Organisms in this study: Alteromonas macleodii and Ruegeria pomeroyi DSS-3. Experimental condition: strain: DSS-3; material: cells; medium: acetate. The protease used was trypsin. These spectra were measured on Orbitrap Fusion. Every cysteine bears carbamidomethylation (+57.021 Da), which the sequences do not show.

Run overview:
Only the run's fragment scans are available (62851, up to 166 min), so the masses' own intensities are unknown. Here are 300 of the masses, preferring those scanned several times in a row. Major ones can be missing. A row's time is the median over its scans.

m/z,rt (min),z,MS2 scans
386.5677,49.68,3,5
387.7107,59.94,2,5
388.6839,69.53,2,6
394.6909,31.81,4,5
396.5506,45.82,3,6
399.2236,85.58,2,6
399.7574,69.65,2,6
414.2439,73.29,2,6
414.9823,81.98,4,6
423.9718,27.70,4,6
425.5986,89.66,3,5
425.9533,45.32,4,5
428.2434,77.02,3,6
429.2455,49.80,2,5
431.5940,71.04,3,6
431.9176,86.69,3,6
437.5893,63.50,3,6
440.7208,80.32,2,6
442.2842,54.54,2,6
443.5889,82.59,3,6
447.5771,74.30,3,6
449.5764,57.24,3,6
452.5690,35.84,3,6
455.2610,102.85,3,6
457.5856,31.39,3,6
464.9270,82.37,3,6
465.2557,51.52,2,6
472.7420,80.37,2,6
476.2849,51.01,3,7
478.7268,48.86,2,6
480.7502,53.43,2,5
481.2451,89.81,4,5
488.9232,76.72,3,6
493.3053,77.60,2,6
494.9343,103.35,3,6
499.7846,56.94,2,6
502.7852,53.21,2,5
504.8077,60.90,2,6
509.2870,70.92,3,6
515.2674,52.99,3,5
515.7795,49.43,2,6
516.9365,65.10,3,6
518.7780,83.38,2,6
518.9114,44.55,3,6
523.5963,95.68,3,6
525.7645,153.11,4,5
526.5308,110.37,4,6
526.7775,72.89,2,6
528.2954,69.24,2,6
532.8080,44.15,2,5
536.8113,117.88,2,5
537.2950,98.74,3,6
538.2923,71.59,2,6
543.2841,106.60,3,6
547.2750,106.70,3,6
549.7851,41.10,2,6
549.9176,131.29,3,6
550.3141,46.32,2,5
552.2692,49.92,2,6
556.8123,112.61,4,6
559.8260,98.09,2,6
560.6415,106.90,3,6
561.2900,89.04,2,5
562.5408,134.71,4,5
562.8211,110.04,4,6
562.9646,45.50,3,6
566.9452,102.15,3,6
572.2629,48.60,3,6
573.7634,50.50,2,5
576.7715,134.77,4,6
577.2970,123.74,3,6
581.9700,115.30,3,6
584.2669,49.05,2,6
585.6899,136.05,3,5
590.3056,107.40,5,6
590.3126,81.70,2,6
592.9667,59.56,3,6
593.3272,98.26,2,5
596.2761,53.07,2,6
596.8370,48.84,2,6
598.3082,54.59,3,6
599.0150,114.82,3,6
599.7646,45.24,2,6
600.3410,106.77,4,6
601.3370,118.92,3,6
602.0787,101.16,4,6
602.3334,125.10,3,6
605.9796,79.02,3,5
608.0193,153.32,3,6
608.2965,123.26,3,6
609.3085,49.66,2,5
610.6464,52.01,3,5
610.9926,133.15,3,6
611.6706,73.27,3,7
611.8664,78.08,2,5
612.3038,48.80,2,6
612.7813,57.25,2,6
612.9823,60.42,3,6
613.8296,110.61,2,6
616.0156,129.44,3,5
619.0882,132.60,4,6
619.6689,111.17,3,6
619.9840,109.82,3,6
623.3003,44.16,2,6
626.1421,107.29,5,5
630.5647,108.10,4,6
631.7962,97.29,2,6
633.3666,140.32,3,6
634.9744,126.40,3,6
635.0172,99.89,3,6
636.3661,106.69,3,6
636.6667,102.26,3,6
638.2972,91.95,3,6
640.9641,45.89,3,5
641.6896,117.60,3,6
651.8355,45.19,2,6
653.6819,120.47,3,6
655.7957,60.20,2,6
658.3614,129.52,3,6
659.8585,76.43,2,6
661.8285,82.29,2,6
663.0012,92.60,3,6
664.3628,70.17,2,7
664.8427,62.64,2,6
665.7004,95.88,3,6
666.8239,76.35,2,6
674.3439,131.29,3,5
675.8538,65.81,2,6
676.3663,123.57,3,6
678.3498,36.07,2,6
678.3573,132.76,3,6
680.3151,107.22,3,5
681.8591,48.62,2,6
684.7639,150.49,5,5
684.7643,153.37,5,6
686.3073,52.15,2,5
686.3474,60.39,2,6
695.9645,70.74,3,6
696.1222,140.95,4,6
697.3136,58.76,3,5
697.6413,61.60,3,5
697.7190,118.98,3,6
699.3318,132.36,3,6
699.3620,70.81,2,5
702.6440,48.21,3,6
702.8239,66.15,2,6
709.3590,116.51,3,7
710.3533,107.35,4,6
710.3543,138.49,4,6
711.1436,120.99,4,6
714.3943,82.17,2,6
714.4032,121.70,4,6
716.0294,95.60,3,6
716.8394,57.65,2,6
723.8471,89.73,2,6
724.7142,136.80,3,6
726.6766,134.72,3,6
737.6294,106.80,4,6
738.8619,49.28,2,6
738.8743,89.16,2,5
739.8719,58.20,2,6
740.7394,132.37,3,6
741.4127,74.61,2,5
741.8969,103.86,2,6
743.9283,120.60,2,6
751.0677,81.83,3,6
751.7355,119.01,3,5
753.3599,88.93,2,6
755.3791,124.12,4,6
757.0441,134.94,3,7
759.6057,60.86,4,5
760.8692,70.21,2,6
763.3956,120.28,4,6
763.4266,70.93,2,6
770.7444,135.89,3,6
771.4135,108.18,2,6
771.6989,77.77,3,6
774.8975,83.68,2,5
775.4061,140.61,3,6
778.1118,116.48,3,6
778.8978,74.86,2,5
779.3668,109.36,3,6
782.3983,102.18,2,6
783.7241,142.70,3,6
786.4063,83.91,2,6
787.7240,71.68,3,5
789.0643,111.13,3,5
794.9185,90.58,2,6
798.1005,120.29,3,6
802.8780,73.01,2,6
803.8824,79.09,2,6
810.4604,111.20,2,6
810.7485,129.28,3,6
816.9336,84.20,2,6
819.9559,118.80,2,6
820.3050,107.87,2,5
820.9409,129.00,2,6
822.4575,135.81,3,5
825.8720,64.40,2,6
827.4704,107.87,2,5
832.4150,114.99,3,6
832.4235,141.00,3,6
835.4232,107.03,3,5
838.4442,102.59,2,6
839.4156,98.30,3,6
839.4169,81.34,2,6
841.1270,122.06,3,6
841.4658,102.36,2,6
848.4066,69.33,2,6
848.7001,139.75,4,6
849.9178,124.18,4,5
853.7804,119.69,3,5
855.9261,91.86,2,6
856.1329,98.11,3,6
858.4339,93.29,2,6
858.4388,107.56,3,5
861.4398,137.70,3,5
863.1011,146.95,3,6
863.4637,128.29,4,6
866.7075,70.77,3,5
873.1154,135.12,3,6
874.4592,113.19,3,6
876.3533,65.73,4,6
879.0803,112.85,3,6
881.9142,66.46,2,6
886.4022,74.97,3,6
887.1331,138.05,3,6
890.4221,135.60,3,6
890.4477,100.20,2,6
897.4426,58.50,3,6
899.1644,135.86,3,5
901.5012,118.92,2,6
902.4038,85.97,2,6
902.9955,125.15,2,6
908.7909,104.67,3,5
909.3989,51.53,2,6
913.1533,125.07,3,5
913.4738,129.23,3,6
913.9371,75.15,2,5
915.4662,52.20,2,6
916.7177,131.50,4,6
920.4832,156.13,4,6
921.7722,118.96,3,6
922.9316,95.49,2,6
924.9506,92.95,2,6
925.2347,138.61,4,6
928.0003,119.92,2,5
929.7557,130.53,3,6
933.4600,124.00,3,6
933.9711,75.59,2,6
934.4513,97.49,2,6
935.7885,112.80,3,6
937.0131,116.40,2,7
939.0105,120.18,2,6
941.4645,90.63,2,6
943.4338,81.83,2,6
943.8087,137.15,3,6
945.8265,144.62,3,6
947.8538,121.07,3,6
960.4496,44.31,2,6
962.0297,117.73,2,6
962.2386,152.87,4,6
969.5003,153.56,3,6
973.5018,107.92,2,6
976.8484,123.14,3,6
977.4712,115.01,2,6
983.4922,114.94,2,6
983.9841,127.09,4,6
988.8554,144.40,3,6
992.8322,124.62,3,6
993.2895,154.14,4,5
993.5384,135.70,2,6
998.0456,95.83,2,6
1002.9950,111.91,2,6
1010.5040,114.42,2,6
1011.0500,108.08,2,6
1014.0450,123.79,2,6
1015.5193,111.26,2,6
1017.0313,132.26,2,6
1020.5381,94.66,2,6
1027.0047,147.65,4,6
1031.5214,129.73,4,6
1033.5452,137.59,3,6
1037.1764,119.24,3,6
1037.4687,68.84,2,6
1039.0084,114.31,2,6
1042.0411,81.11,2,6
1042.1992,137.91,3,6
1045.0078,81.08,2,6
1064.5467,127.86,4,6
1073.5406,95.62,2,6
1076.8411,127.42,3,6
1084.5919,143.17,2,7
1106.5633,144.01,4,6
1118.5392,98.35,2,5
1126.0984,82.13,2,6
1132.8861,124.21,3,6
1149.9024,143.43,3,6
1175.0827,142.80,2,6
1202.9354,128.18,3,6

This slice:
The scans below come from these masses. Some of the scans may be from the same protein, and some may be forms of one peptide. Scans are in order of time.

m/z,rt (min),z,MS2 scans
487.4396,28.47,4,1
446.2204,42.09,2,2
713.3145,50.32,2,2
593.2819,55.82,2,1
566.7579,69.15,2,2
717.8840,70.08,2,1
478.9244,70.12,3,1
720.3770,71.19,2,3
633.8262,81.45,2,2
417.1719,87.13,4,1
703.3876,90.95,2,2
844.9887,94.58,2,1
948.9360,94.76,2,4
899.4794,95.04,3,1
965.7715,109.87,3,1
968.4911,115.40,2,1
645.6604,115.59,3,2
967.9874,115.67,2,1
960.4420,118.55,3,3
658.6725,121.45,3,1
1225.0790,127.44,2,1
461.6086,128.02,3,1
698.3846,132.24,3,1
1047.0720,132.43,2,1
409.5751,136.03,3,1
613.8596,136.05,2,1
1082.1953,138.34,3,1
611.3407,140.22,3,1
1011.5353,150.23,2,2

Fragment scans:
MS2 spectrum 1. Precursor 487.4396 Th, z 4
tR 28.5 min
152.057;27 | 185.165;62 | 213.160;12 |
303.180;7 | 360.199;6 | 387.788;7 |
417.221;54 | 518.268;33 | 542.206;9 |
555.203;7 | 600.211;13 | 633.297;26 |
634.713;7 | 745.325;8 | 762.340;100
Interpreted peaks:
360.199  y3
417.221  y4
518.268  y5
Potential peptides:
- M(+15.99)GSHDDHSAEDCATGQGR (0.60)

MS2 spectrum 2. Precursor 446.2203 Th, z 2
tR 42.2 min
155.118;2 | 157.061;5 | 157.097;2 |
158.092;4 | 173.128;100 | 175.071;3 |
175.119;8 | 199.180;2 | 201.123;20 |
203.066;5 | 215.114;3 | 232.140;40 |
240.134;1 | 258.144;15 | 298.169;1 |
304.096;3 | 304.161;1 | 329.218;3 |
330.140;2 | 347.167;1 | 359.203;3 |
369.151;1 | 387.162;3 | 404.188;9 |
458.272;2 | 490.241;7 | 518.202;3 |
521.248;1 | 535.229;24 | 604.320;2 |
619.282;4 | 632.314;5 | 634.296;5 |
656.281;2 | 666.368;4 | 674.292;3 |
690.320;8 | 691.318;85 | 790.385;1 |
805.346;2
Interpreted peaks:
157.097  internal-VG
158.092  y1-NH3
173.128  a2
175.119  y1
201.123  b2
215.114  y2-NH3
232.140  y2
240.134  b3-H2O
258.144  b3
304.096  internal-MGD
330.140  y3-NH3
347.167  y3
387.162  y4-NH3
404.188  y4
518.202  y5-NH3
535.229  y5
634.296  y6
674.292  y7-NH3
691.318  y7
790.385  y8
Potential peptides:
- TVGVMGDGR (0.99)

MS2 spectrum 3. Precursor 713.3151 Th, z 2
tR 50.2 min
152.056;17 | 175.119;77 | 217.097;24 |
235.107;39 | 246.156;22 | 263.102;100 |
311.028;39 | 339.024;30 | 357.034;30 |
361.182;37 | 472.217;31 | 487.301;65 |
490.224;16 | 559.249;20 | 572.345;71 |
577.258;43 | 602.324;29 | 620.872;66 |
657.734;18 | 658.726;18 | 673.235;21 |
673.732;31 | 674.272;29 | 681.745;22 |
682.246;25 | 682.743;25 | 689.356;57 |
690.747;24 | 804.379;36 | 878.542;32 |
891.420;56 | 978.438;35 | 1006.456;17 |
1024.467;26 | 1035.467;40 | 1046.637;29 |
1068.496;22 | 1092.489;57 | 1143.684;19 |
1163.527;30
Interpreted peaks:
175.119  y1
235.107  a2
246.156  y2
263.102  b2
487.301  y5
602.324  y6
689.356  y7
804.379  y8
891.420  y9
978.438  y10
1035.467  y11
1092.489  y12
1163.527  y13
Potential peptides:
- FDAGGSSDSDGAIAR (0.99)

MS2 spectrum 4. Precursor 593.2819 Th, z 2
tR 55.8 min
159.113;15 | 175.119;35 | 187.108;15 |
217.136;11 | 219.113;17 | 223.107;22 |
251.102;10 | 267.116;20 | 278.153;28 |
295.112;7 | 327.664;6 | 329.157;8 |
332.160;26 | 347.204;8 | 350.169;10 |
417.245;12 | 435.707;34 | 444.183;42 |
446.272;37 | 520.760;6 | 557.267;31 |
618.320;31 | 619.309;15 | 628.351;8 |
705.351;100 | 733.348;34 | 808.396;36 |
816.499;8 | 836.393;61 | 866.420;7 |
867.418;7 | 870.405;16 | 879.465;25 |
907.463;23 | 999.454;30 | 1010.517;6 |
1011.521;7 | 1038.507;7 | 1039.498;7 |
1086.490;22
Interpreted peaks:
159.113  a2
175.119  y1
187.108  b2
223.107  internal-SY-CO
251.102  internal-SY
267.116  internal-YM-CO
295.112  internal-YM
332.160  b3-H2O
347.204  y3
350.169  b3
446.272  y4
618.320  y6
705.351  y7
836.393  y8
999.454  y9
1086.490  y10
Potential peptides:
- VSYMSGDVATR (0.99)
Likely co-fragmented peptide: RGDDLPPGVMK [z=2] - y2 278.153, b3 329.157, b4 444.183, b5 557.267, y6 628.351, b8 808.396, b9 907.463, b10 1038.507

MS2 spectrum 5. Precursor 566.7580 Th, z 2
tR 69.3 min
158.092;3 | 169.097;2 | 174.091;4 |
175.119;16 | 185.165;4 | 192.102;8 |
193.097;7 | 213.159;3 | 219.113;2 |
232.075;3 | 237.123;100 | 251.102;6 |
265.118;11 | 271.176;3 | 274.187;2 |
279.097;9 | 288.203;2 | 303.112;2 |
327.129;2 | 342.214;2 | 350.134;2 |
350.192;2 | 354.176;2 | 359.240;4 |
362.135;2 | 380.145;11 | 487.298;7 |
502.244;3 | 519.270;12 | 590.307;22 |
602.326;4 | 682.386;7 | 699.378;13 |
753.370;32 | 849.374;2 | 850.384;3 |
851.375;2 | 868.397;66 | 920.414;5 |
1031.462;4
Interpreted peaks:
158.092  y1-NH3
175.119  y1
232.075  internal-AC
237.123  a2
251.102  internal-YD-CO
265.118  b2
271.176  y2-NH3
279.097  internal-YD
288.203  y2
303.112  internal-ACA
342.214  y3-NH3
350.134  internal-DYA
359.240  y3
362.135  b3-H2O
380.145  b3
502.244  y4-NH3
519.270  y4
590.307  y5
753.370  y6
850.384  y7-H2O
851.375  y7-NH3
868.397  y7
1031.462  y8
Potential peptides:
- TYDYACALR (0.99)

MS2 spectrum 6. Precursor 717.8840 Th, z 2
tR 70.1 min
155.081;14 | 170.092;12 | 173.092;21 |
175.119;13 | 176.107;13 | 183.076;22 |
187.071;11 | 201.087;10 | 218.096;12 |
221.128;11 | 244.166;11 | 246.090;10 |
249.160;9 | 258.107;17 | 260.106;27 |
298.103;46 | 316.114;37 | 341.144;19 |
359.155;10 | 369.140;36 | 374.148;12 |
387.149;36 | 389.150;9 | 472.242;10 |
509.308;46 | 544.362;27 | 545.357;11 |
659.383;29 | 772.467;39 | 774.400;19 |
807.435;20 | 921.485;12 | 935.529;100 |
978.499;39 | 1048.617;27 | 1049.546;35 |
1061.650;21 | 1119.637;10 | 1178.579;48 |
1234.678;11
Interpreted peaks:
173.092  a2
183.076  b2-H2O
187.071  internal-AD
201.087  b2
258.107  internal-ADA
298.103  b3-H2O
316.114  b3
359.155  a4
369.140  b4-H2O
387.149  b4
659.383  y5
772.467  y6
935.529  y7
1048.617  y8
1234.678  y10
Potential peptides:
- EADAIYIDQIRK (0.99)

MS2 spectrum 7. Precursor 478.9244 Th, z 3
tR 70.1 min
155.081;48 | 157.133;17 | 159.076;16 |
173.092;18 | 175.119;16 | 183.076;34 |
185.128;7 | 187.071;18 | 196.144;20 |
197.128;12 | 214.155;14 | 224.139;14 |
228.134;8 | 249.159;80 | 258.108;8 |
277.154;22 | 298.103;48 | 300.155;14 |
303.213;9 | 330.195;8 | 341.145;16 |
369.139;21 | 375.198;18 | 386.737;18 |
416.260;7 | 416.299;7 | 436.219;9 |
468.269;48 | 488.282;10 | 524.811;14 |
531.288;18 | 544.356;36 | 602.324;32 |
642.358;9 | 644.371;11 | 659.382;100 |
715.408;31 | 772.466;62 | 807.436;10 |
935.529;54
Same neutral mass as scan 6, at another charge and at about the same time. Recurring here: scan 6's y5, y6 and y7.
Interpreted peaks:
157.133  internal-AI-CO
159.076  internal-AD-CO
173.092  a2
183.076  b2-H2O
185.128  internal-AI
187.071  internal-AD
249.159  internal-IY-CO
258.108  internal-ADA
277.154  internal-IY
298.103  b3-H2O
300.155  internal-DAI
303.213  y2
330.195  y5++
369.139  b4-H2O
386.737  y6++
416.299  y3
468.269  y7++
524.811  y8++
544.356  y4
642.358  y5-NH3
659.382  y5
772.466  y6
935.529  y7
Potential peptides:
- EADAIYIDQIRK (0.99)
Likely co-fragmented peptide: QLINIAER [z=2] - y1 175.119, y3 375.198, y4 488.282, y5 602.324, y6 715.408

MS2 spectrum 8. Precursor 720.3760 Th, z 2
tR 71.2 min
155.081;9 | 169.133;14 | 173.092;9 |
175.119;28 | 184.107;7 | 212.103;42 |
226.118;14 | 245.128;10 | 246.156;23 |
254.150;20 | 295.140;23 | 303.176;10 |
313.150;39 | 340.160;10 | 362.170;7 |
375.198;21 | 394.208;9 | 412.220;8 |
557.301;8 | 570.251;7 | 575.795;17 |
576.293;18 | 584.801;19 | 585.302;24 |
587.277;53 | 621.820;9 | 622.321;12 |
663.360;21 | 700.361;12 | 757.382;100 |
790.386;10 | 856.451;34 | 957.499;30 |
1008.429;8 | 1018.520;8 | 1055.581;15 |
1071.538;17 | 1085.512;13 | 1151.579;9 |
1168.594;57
Interpreted peaks:
155.081  b2-H2O
173.092  b2
175.119  y1
184.107  internal-PN-CO
212.103  internal-PN
246.156  y2
254.150  b3-H2O
295.140  internal-PNT-H2O
313.150  internal-PNT
375.198  y3
412.220  internal-TVPN
570.251  y5-NH3
575.795  y11-H2O++
576.293  y11-H2O++ isotope
584.801  y11++
585.302  y11++ isotope
587.277  y5
700.361  y6
757.382  y7
856.451  y8
957.499  y9
1071.538  y10
1168.594  y11
Potential peptides:
- ATVPNTVGLPDEAR (0.99)

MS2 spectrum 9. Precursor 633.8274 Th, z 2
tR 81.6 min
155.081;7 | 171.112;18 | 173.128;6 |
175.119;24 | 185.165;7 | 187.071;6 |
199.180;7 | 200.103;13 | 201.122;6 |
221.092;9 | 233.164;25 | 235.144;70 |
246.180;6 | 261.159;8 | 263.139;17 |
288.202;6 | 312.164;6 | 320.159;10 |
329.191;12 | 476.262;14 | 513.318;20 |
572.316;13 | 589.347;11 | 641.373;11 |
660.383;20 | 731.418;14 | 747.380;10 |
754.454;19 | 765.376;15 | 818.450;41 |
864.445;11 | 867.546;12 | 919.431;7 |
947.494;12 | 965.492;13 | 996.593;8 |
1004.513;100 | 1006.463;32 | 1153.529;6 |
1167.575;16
Interpreted peaks:
155.081  internal-GP
175.119  y1
187.071  internal-GE
221.092  internal-YG
235.144  a2
263.139  b2
312.164  y3-NH3
320.159  b3
329.191  y3
476.262  y4
572.316  y5-NH3
589.347  y5
660.383  y6
731.418  y7
818.450  y8
947.494  y9
1004.513  y10
1167.575  y11
Potential peptides:
- VYGESAALFGPR (0.99)
Likely co-fragmented peptide: LFSGDMAQEIR [z=2] - b2 261.159, y2 288.202, y6 747.380, y8 919.431, y9 1006.463, y10 1153.529

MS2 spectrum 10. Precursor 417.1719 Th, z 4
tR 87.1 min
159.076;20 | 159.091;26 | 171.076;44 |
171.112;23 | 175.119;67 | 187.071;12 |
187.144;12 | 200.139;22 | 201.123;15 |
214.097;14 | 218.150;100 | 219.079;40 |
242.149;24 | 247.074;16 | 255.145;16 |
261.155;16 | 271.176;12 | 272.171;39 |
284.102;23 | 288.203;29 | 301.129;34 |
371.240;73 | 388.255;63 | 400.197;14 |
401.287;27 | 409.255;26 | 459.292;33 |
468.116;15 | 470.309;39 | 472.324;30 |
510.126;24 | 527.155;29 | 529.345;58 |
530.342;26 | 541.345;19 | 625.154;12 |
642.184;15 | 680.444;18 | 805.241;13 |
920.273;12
Interpreted peaks: no ion series assigned
Potential peptides: none found

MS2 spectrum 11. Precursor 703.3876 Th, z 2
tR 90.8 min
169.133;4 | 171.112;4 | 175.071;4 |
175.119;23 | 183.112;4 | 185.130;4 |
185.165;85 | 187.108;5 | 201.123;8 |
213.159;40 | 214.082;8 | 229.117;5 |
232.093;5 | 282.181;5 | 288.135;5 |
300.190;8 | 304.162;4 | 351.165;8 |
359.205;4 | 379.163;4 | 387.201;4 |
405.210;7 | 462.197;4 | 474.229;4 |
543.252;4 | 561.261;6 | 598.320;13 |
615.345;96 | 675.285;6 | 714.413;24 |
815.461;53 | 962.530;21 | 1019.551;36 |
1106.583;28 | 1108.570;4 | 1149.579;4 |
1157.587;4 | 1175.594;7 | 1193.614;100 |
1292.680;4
Interpreted peaks:
175.071  internal-SS
175.119  y1
183.112  internal-TV-H2O
185.165  a2
187.108  internal-VS
201.123  internal-TV
213.159  b2
214.082  internal-SSG-H2O
232.093  internal-SSG
282.181  b3-H2O
300.190  b3
304.162  y2
379.163  internal-SSGF
387.201  y3-H2O
405.210  y3
598.320  y5-NH3
615.345  y5
714.413  y6
815.461  y7
962.530  y8
1019.551  y9
1106.583  y10
1175.594  y11-H2O
1193.614  y11
1292.680  y12
Potential peptides:
- LVSSGFTVPLTER (0.99)

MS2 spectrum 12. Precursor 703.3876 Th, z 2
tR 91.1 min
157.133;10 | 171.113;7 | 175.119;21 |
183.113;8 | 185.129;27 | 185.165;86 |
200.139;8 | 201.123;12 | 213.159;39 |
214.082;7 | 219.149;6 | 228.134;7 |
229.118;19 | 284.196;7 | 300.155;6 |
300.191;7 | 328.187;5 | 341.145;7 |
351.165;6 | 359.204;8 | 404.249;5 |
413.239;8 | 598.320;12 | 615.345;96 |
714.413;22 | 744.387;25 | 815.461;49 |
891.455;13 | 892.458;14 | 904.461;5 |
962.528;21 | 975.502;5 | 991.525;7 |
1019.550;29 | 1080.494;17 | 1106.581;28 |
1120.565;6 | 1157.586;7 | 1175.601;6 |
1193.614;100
Same precursor as scan 11 and at about the same time. Recurring here: that scan's y1, y5, y6, y7, y8, y9, y10 and y11.
Interpreted peaks:
175.119  y1
183.113  internal-TV-H2O
185.165  a2
201.123  internal-TV
213.159  b2
300.191  b3
598.320  y5-NH3
615.345  y5
714.413  y6
815.461  y7
962.528  y8
1019.550  y9
1106.581  y10
1175.601  y11-H2O
1193.614  y11
Potential peptides:
- LVSSGFTVPLTER (0.99)
Likely co-fragmented peptide: IAVEVFPNESLGK [z=2] - b2 185.129, b3 284.196, y4 404.249, b4 413.239, y7 744.387, y8 891.455

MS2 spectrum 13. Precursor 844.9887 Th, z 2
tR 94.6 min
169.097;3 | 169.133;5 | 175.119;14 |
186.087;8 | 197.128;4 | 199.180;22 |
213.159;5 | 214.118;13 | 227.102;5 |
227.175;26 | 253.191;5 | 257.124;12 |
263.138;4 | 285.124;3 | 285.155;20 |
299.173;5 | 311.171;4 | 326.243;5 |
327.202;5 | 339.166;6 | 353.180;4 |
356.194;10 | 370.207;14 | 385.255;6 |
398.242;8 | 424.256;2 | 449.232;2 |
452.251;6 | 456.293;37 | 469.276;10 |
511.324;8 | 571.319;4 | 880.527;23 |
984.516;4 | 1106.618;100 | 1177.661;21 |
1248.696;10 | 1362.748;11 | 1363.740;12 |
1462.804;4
Interpreted peaks:
169.097  internal-AP
169.133  internal-PV-CO
175.119  y1
186.087  internal-NA
197.128  internal-PV
199.180  a2
213.159  internal-IV
214.118  internal-VN
227.102  internal-PE
227.175  b2
257.124  internal-NAA
285.155  internal-VNA
326.243  b3
327.202  internal-IVN
356.194  internal-VNAA
385.255  y3
398.242  internal-IVNA
456.293  y4
511.324  b5
571.319  y5
880.527  y8
1106.618  y10
1177.661  y11
1248.696  y12
1362.748  y13
1363.740  y13 isotope
Potential peptides:
- IIVNAAPEPVIDAPLR with an M+1 precursor (0.99)

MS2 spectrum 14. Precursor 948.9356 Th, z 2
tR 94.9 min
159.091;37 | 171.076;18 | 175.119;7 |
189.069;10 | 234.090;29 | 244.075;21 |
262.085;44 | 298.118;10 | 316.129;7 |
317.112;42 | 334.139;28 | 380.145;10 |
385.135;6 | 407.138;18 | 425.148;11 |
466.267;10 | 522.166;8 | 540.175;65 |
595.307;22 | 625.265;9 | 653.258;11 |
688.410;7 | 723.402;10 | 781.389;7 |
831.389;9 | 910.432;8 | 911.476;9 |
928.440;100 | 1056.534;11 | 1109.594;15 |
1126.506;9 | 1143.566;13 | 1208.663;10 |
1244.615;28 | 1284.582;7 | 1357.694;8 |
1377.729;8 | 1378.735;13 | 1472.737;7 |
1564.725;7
Interpreted peaks:
159.091  W immonium
234.090  a2
244.075  b2-H2O
262.085  b2
316.129  y2-H2O
334.139  y2
380.145  internal-TYD
407.138  b3-H2O
425.148  b3
466.267  internal-PPGTI
522.166  b4-H2O
540.175  b4
595.307  internal-PPGTIE
625.265  a5
653.258  b5
831.389  y7
910.432  y8-H2O
928.440  y8
1056.534  y9
1143.566  y10
1244.615  y11
1357.694  y12
1472.737  y13
Potential peptides:
- CTYDITSKPPGTIEWE (0.99)

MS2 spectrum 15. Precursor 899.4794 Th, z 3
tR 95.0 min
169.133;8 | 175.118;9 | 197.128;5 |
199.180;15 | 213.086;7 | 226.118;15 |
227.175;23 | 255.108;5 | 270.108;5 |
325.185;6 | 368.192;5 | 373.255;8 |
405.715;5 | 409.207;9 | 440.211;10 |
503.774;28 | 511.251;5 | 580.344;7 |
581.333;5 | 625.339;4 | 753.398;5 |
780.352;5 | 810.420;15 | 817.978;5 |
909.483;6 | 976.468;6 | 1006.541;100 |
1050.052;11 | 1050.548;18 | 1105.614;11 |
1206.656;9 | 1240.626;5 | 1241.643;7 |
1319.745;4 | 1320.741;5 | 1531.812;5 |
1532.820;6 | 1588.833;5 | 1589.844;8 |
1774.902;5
Interpreted peaks:
169.133  internal-VP-CO
175.118  y1
197.128  internal-VP
199.180  a2
213.086  internal-PD
226.118  internal-PQ
227.175  b2
270.108  internal-GPD
325.185  internal-PQV
373.255  y3
405.715  y8++
440.211  internal-PQVD
503.774  y10++
511.251  internal-PQVDA
580.344  b6-H2O
581.333  b6-NH3
625.339  y5
753.398  y7
810.420  y8
909.483  y9
1006.541  y10
1050.052  y21++
1050.548  y21++ isotope
1105.614  y11
1206.656  y12
1319.745  y13
1320.741  y13 isotope
1531.812  y15
1532.820  y15 isotope
1588.833  y16
1589.844  y16 isotope
1774.902  y18
Potential peptides:
- ILVNGTPQVDAGPDLTVPVGGAHDVVR (0.99)

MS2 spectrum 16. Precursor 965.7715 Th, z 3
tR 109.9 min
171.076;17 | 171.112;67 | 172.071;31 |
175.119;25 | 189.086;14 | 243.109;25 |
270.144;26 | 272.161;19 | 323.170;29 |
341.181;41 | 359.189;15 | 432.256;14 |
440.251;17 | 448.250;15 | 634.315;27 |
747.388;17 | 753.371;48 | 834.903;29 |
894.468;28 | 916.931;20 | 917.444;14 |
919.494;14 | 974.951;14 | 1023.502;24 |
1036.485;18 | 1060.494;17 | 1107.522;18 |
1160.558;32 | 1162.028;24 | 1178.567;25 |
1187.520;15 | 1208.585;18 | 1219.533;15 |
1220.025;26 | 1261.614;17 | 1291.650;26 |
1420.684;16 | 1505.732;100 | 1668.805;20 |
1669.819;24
Interpreted peaks:
171.076  internal-TS-H2O
171.112  b2
175.119  y1
189.086  internal-TS
272.161  b3
341.181  b4-H2O
359.189  b4
440.251  b5-H2O
448.250  y4
634.315  y6
747.388  y7
753.371  y13++
834.903  y14++
894.468  y8
1023.502  y9
1160.558  y10
1162.028  y20++
1219.533  y21++
1220.025  y21++ isotope
1261.614  y11
1505.732  y13
1668.805  y14
1669.819  y14 isotope
Potential peptides:
- AVTSVDGM(+15.99)TADYYPFTHEFLGETATR (0.99)

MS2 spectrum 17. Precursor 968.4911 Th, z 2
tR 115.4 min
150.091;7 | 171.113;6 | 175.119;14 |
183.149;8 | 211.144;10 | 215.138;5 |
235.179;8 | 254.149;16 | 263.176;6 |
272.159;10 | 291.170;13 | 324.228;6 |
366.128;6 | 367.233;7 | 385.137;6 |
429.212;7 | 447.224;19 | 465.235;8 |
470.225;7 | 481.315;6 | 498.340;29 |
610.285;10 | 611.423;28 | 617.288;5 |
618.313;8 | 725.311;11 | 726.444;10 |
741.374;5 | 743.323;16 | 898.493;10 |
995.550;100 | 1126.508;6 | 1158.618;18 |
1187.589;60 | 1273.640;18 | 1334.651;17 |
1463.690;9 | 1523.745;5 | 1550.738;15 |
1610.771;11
Interpreted peaks:
171.113  b2
175.119  y1
254.149  b3-H2O
272.159  b3
367.233  b4-H2O
618.313  y6
1187.589  y11
1334.651  y12
1463.690  y13
1550.738  y14
Potential peptides:
- GLTISEFPETLEAAEATR with an M+1 precursor (0.90)

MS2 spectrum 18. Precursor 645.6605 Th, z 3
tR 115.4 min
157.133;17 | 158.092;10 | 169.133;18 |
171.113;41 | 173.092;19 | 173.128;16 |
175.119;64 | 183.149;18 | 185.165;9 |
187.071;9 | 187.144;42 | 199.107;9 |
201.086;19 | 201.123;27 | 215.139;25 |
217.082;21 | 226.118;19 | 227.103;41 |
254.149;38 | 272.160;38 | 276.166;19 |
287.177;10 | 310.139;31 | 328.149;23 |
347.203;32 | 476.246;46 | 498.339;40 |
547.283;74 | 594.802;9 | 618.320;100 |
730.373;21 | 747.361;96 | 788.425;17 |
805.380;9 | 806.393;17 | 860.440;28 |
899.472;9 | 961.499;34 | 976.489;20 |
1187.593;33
Interpreted peaks:
158.092  y1-NH3
171.113  b2
173.092  internal-AT
173.128  internal-IS-CO
175.119  y1
187.144  internal-LT-CO
199.107  internal-PE-CO
201.086  internal-EA
201.123  internal-IS
215.139  internal-LT
217.082  internal-SE
227.103  internal-PE
254.149  b3-H2O
272.160  b3
276.166  y2
310.139  internal-PET-H2O
328.149  internal-PET
347.203  y3
476.246  y4
547.283  y5
618.320  y6
730.373  b7-H2O
747.361  y7
860.440  y8
961.499  y9
1187.593  y11
Potential peptides:
- GLTISEFPETLEAAEATR (0.99)

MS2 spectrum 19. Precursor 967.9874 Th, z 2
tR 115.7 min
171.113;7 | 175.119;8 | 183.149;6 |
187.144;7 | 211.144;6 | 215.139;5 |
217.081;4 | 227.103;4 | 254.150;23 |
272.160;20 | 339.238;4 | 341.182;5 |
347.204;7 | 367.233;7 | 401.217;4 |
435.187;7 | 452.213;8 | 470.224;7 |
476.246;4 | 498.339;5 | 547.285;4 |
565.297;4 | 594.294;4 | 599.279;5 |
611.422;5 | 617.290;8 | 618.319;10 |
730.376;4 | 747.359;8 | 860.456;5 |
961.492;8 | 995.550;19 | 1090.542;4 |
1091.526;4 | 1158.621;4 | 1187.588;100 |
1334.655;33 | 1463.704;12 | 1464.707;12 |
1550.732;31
The same neutral mass as scan 18, in a different charge state and at about the same time. The peaks in common include scan 18's y3, y4, y5, y6, y7, y8, y9 and y11.
Interpreted peaks:
171.113  b2
175.119  y1
187.144  internal-LT-CO
215.139  internal-LT
217.081  internal-SE
227.103  internal-PE
254.150  b3-H2O
272.160  b3
347.204  y3
367.233  b4-H2O
476.246  y4
547.285  y5
594.294  y11++
618.319  y6
730.376  b7-H2O
747.359  y7
860.456  y8
961.492  y9
1090.542  y10
1187.588  y11
1334.655  y12
1463.704  y13
1464.707  y13 isotope
1550.732  y14
Potential peptides:
- GLTISEFPETLEAAEATR (0.99)

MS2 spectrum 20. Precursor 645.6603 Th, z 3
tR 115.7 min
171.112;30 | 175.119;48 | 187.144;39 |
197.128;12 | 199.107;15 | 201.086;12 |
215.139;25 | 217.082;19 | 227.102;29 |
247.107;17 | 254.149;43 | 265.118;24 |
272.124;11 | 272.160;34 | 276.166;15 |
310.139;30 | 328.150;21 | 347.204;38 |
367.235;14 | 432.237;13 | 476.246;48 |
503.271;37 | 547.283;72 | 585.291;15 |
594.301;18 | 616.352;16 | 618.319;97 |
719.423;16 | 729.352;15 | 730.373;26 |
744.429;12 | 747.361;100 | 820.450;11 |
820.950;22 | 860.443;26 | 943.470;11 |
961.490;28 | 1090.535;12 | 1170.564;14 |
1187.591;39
Same precursor as scan 18 and at about the same time. Shared peaks include scan 18's y3, y4, y5, y6, y7, y8, y9 and y11.
Interpreted peaks:
171.112  b2
175.119  y1
187.144  internal-LT-CO
197.128  internal-LT-H2O
199.107  internal-PE-CO
201.086  internal-EA
215.139  internal-LT
217.082  internal-SE
227.102  internal-PE
254.149  b3-H2O
272.124  internal-EAA
272.160  b3
276.166  y2
310.139  internal-PET-H2O
328.150  internal-PET
347.204  y3
367.235  b4-H2O
476.246  y4
547.283  y5
585.291  y11-H2O++
594.301  y11++
618.319  y6
729.352  y7-H2O
730.373  b7-H2O
747.361  y7
860.443  y8
961.490  y9
1090.535  y10
1170.564  y11-NH3
1187.591  y11
Potential peptides:
- GLTISEFPETLEAAEATR (0.99)

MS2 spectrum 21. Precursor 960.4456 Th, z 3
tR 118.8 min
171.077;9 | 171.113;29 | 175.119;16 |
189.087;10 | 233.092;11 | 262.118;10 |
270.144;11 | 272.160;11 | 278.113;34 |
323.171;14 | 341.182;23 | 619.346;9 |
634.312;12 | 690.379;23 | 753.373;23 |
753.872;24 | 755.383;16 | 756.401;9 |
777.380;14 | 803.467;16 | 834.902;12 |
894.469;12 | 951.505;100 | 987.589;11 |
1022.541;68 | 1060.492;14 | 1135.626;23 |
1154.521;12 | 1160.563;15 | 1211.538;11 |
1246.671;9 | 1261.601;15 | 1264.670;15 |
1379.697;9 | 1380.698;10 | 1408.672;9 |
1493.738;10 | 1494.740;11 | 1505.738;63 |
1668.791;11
Relative to scan 16, the neutral mass is about 15.98 Da lighter. Recurring here: scan 16's y6, y8, y10, y11, y13, y13++, y14 and y14++.
Interpreted peaks:
171.113  b2
175.119  y1
272.160  b3
341.182  b4-H2O
634.312  y6
753.373  y13++
753.872  y13++ isotope
834.902  y14++
894.469  y8
1160.563  y10
1211.538  b12
1261.601  y11
1408.672  y12
1505.738  y13
1668.791  y14
Potential peptides:
- AVTSVDGMTADYYPFTHEFLGETATR (0.90)
Likely co-fragmented peptide: YNFNDEIAPVGASFFAR [z=2] - b2 278.113, y7 755.383, y9 951.505, y10 1022.541, y11 1135.626, y12 1264.670, y13 1379.697, y14 1493.738

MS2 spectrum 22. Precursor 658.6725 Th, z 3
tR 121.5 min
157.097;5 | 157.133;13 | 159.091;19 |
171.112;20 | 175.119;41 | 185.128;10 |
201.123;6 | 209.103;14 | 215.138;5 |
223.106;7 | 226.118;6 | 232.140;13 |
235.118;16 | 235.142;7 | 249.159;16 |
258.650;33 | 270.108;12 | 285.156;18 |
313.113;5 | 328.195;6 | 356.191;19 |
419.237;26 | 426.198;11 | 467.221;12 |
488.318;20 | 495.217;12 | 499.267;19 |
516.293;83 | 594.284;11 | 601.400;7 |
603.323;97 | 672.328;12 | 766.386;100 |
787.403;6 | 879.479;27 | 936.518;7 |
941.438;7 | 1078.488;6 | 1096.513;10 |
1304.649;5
Interpreted peaks:
175.119  y1
201.123  a2
467.221  a4
488.318  y4
495.217  b4
594.284  b5
601.400  y5
879.479  y7
936.518  y8
941.438  b8
Potential peptides:
- DIEHVFAEPGDYLVTLR (0.99)

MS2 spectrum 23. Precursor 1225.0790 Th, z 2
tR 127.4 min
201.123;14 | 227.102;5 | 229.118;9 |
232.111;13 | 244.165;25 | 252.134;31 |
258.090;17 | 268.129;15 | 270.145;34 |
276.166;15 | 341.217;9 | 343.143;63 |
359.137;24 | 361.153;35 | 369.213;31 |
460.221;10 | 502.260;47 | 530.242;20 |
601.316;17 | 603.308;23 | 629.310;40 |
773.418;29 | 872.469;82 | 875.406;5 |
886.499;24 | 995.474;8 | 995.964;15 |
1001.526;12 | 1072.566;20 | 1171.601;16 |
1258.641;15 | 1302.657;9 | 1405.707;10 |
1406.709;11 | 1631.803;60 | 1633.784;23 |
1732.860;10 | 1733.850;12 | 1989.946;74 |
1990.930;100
Interpreted peaks:
201.123  b2
227.102  internal-PE
229.118  internal-DL
258.090  internal-PC
276.166  y2
343.143  b3-H2O
359.137  internal-PCT
361.153  b3
369.213  internal-GLTP
460.221  b4
502.260  y4
603.308  y5
773.418  y7
886.499  y8
995.474  y17++
1001.526  y9
1072.566  y10
1258.641  y11
1405.707  y12
1406.709  y12 isotope
1631.803  y14
1732.860  y15
1733.850  y15 isotope
1989.946  y17
Potential peptides:
- VTCVPCTPEFWADLGLTPETR (0.99)

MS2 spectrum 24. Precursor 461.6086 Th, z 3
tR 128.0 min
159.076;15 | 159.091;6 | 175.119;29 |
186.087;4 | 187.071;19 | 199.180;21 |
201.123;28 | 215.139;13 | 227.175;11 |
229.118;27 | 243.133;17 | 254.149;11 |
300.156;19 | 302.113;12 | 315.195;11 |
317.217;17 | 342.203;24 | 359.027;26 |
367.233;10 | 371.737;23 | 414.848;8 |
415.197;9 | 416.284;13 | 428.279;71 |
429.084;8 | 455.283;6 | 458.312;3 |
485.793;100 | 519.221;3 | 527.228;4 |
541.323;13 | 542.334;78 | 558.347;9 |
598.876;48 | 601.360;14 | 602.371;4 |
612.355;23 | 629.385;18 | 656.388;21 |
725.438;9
Interpreted peaks:
159.076  a2
175.119  y1
187.071  b2
199.180  internal-LI-CO
201.123  internal-DL-CO
227.175  internal-LI
229.118  internal-DL
300.156  b3
315.195  y6++
342.203  internal-DLI
371.737  y7++
428.279  y8++
455.283  internal-LIDL
485.793  y9++
541.323  y5-NH3
542.334  y10++
558.347  y5
598.876  y11++
612.355  y6-NH3
629.385  y6
656.388  y12++
725.438  y7-NH3
Potential peptides:
- ADLIDLLAGAVRR (0.99)

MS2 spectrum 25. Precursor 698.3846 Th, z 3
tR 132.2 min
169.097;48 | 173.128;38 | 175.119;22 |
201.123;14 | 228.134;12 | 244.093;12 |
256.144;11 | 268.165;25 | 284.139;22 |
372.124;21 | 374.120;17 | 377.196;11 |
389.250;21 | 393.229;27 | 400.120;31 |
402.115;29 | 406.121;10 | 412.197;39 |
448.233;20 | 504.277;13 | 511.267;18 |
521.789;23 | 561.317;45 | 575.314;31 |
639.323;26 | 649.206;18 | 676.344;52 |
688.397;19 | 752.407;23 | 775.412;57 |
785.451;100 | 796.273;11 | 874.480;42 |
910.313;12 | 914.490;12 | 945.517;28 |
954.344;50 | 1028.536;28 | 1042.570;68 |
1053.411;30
Interpreted peaks:
173.128  a2
175.119  y1
201.123  b2
228.134  internal-VGA
389.250  y3
393.229  y7++
412.197  internal-PWQ
504.277  y4
511.267  internal-VPWQ
575.314  y5
639.323  internal-PWQVGA
688.397  y6
785.451  y7
914.490  y8
1028.536  y9
Potential peptides:
- TVPWQVGAILNEPLADTLR (0.99)

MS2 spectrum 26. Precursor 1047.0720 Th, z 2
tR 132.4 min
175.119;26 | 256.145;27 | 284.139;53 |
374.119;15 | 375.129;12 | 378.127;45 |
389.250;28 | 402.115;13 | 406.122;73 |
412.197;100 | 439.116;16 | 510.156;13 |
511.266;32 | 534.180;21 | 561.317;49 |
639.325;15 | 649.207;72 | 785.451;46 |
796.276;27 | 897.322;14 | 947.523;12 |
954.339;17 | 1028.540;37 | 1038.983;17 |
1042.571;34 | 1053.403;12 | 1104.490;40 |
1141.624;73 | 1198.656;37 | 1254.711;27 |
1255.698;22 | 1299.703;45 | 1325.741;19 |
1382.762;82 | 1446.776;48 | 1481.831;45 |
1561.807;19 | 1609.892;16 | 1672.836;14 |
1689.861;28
The same neutral mass as scan 25, at another charge and at about the same time. Shared peaks include that scan's y1, y3, y7 and y9.
Interpreted peaks:
175.119  y1
389.250  y3
412.197  internal-PWQ
511.266  internal-VPWQ
639.325  internal-PWQVGA
785.451  y7
1028.540  y9
1141.624  y10
1254.711  y11
1325.741  y12
1382.762  y13
1481.831  y14
1609.892  y15
Potential peptides:
- TVPWQVGAILNEPLADTLR (0.99)

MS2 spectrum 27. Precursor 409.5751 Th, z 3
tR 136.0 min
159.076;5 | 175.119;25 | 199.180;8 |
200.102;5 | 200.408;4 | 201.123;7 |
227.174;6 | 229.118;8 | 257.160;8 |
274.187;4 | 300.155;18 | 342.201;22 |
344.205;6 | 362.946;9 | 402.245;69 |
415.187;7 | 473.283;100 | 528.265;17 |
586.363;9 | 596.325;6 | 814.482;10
Compared with scan 24, the neutral mass is about 156.10 Da lighter. Shared peaks include that scan's b3 and y1. Moved by the same mass: scan 24's y5 to 402.245 (y4 here), y6 to 473.283 (y5 here).
Interpreted peaks:
159.076  a2
175.119  y1
199.180  internal-LI-CO
200.102  internal-AGA
201.123  internal-DL-CO
227.174  internal-LI
229.118  internal-DL
257.160  y2-NH3
274.187  y2
300.155  b3
342.201  internal-DLI
402.245  y4
473.283  y5
528.265  b5
586.363  y6
814.482  y8
Potential peptides:
- ADLIDLLAGAVR (0.99)

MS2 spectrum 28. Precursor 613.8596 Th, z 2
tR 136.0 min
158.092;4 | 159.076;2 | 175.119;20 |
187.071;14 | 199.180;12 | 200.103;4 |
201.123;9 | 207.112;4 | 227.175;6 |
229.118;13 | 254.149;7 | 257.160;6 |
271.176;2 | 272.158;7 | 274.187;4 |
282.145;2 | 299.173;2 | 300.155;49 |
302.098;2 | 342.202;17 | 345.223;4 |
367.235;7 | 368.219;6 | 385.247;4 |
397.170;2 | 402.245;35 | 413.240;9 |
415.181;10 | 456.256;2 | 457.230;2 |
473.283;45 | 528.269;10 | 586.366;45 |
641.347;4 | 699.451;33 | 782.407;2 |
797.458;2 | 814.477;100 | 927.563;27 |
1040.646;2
The same neutral mass as scan 27, at another charge and at about the same time. Recurring here: that scan's b3, b5, y1, y2, y4, y5, y6 and y8.
Interpreted peaks:
158.092  y1-NH3
159.076  a2
175.119  y1
187.071  b2
199.180  internal-LI-CO
200.103  internal-AGA
201.123  internal-DL-CO
227.175  internal-LI
229.118  internal-DL
257.160  y2-NH3
272.158  a3
274.187  y2
282.145  b3-H2O
299.173  internal-AGAV
300.155  b3
342.202  internal-DLI
345.223  y3
385.247  a4
402.245  y4
413.240  b4
456.256  y5-NH3
457.230  internal-DLID
473.283  y5
528.269  b5
586.366  y6
641.347  b6
699.451  y7
797.458  y8-NH3
814.477  y8
927.563  y9
1040.646  y10
Potential peptides:
- ADLIDLLAGAVR (0.99)

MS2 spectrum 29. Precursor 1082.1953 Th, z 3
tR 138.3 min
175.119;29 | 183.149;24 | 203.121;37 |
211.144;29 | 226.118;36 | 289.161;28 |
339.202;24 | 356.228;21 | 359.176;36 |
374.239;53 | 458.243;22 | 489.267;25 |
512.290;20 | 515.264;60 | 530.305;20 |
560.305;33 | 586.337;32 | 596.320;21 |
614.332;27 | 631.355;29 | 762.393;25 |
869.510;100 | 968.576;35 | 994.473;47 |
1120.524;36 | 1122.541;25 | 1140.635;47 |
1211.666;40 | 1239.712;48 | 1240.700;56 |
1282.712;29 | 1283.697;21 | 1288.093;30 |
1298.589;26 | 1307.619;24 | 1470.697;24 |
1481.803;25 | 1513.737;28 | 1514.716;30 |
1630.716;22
Interpreted peaks:
175.119  y1
289.161  y3
530.305  y5
614.332  y6-NH3
631.355  y6
762.393  y7
994.473  y9
1120.524  b10
1122.541  y10
1307.619  y12
1470.697  y13
1630.716  y14
Potential peptides:
- APQEIFDYGVPILGICYGQQTMMTQLGGR with an M+1 precursor (0.90)

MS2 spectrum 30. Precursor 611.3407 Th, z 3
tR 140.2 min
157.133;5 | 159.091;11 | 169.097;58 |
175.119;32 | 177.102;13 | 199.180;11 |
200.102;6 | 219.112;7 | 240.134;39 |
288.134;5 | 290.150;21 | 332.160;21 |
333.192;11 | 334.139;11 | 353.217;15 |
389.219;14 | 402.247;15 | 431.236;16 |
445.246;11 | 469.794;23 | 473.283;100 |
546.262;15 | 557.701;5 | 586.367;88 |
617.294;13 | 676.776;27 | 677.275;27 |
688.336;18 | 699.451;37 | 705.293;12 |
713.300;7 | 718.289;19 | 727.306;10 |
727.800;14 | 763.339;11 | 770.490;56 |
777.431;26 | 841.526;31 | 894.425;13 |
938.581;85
Interpreted peaks:
169.097  internal-PA
175.119  y1
200.102  internal-AQ
219.112  internal-AF
240.134  internal-PAA
290.150  b3
334.139  internal-FAD
353.217  internal-LPAA
402.247  y3
469.794  y9++
473.283  y4
586.367  y5
699.451  y6
763.339  b8-H2O
770.490  y7
841.526  y8
938.581  y9
Potential peptides:
- AAFADFTGLPAALLAQVR (0.99)

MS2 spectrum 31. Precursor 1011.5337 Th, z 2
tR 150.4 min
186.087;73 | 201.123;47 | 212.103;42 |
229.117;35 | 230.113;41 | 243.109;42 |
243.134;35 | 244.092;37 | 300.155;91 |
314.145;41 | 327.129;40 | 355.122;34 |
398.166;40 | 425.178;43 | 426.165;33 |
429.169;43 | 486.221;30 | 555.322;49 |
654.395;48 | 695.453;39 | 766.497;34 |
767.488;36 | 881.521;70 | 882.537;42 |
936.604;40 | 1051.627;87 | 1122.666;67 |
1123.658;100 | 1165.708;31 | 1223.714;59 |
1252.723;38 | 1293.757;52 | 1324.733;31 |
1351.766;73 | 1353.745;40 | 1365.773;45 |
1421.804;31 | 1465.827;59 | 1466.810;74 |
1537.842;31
Interpreted peaks:
486.221  b5
1465.827  y14
Potential peptides:
- ADDLAAQGRLQPVLAALQDG (0.55)

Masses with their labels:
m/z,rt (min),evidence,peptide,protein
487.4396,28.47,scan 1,M(+15.99)GSHDDHSAEDCATGQGR (uncertain),"Alkylphosphonate utilization protein PhnM, putative (Q5LV11), if the peptide is right"
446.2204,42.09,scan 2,TVGVMGDGR,guaA
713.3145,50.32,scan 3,FDAGGSSDSDGAIAR,PKD domain protein (Q5LVX4)
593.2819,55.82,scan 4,VSYMSGDVATR,"Alkylphosphonate utilization protein PhnM, putative (Q5LV11)"
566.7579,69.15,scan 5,TYDYACALR,guaA
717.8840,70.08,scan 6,EADAIYIDQIRK,guaA
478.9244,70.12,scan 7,EADAIYIDQIRK,guaA
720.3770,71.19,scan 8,ATVPNTVGLPDEAR,nahG
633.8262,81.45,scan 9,VYGESAALFGPR,Uncharacterized protein (Q5LMQ2)
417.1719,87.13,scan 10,not assigned,-
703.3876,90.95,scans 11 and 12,LVSSGFTVPLTER,Uncharacterized protein (Q5LMQ2)
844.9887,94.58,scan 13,IIVNAAPEPVIDAPLR with an M+1 precursor,PKD domain protein (Q5LVX4)
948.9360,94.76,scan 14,CTYDITSKPPGTIEWE,guaA
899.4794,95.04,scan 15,ILVNGTPQVDAGPDLTVPVGGAHDVVR,PKD domain protein (Q5LVX4)
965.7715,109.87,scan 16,AVTSVDGM(+15.99)TADYYPFTHEFLGETATR,guaA
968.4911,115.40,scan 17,GLTISEFPETLEAAEATR with an M+1 precursor,"Alkylphosphonate utilization protein PhnM, putative (Q5LV11)"
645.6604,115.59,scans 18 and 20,GLTISEFPETLEAAEATR,"Alkylphosphonate utilization protein PhnM, putative (Q5LV11)"
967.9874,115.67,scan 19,GLTISEFPETLEAAEATR,"Alkylphosphonate utilization protein PhnM, putative (Q5LV11)"
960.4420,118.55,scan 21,AVTSVDGMTADYYPFTHEFLGETATR,guaA
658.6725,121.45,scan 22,DIEHVFAEPGDYLVTLR,PKD domain protein (Q5LVX4)
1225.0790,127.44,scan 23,VTCVPCTPEFWADLGLTPETR,Uncharacterized protein (Q5LMQ2)
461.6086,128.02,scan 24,ADLIDLLAGAVRR,nahG
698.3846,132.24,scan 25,TVPWQVGAILNEPLADTLR,Uncharacterized protein (Q5LMQ2)
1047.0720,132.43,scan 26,TVPWQVGAILNEPLADTLR,Uncharacterized protein (Q5LMQ2)
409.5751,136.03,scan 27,ADLIDLLAGAVR,nahG
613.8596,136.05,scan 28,ADLIDLLAGAVR,nahG
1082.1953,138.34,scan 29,APQEIFDYGVPILGICYGQQTMMTQLGGR with an M+1 precursor,guaA
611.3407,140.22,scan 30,AAFADFTGLPAALLAQVR,nahG
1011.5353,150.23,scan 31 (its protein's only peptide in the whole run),ADDLAAQGRLQPVLAALQDG (uncertain),"G domain-containing protein (Q5LUI9), if the peptide is right (rests on one peptide)"

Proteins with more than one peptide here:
- Scans 2, 5, 6, 7, 14, 16, 21 and 29: 6 peptides of GMP synthase [glutamine-hydrolyzing] (guaA, Q5LRL6). These scans cover residues 71-99, 420-431, 450-493 and 504-519 of its 519 residues.
- Scans 3, 13, 15 and 22: 4 peptides of PKD domain protein (SPO0571, Q5LVX4). These scans cover residues 1235-1251, 1270-1285, 1294-1308 and 1527-1553 of its 1623 residues.
- Scans 4, 17, 18, 19 and 20: 2 peptides of Alkylphosphonate utilization protein PhnM, putative (SPO0891, Q5LV11). These scans cover residues 241-258 and 369-379 of its 382 residues. Scan 1 may belong here too.
- Scans 8, 24, 27, 28 and 30: 4 peptides of 3-hydroxybenzoate 6-hydroxylase (nahG, Q5LQI0). These scans cover residues 105-117, 182-195 and 242-259 of its 388 residues.
- Scans 9, 11, 12, 23, 25 and 26: 4 peptides of Uncharacterized protein (SPO3511, Q5LMQ2). These scans cover residues 2-20, 54-74, 156-167 and 236-248 of its 308 residues.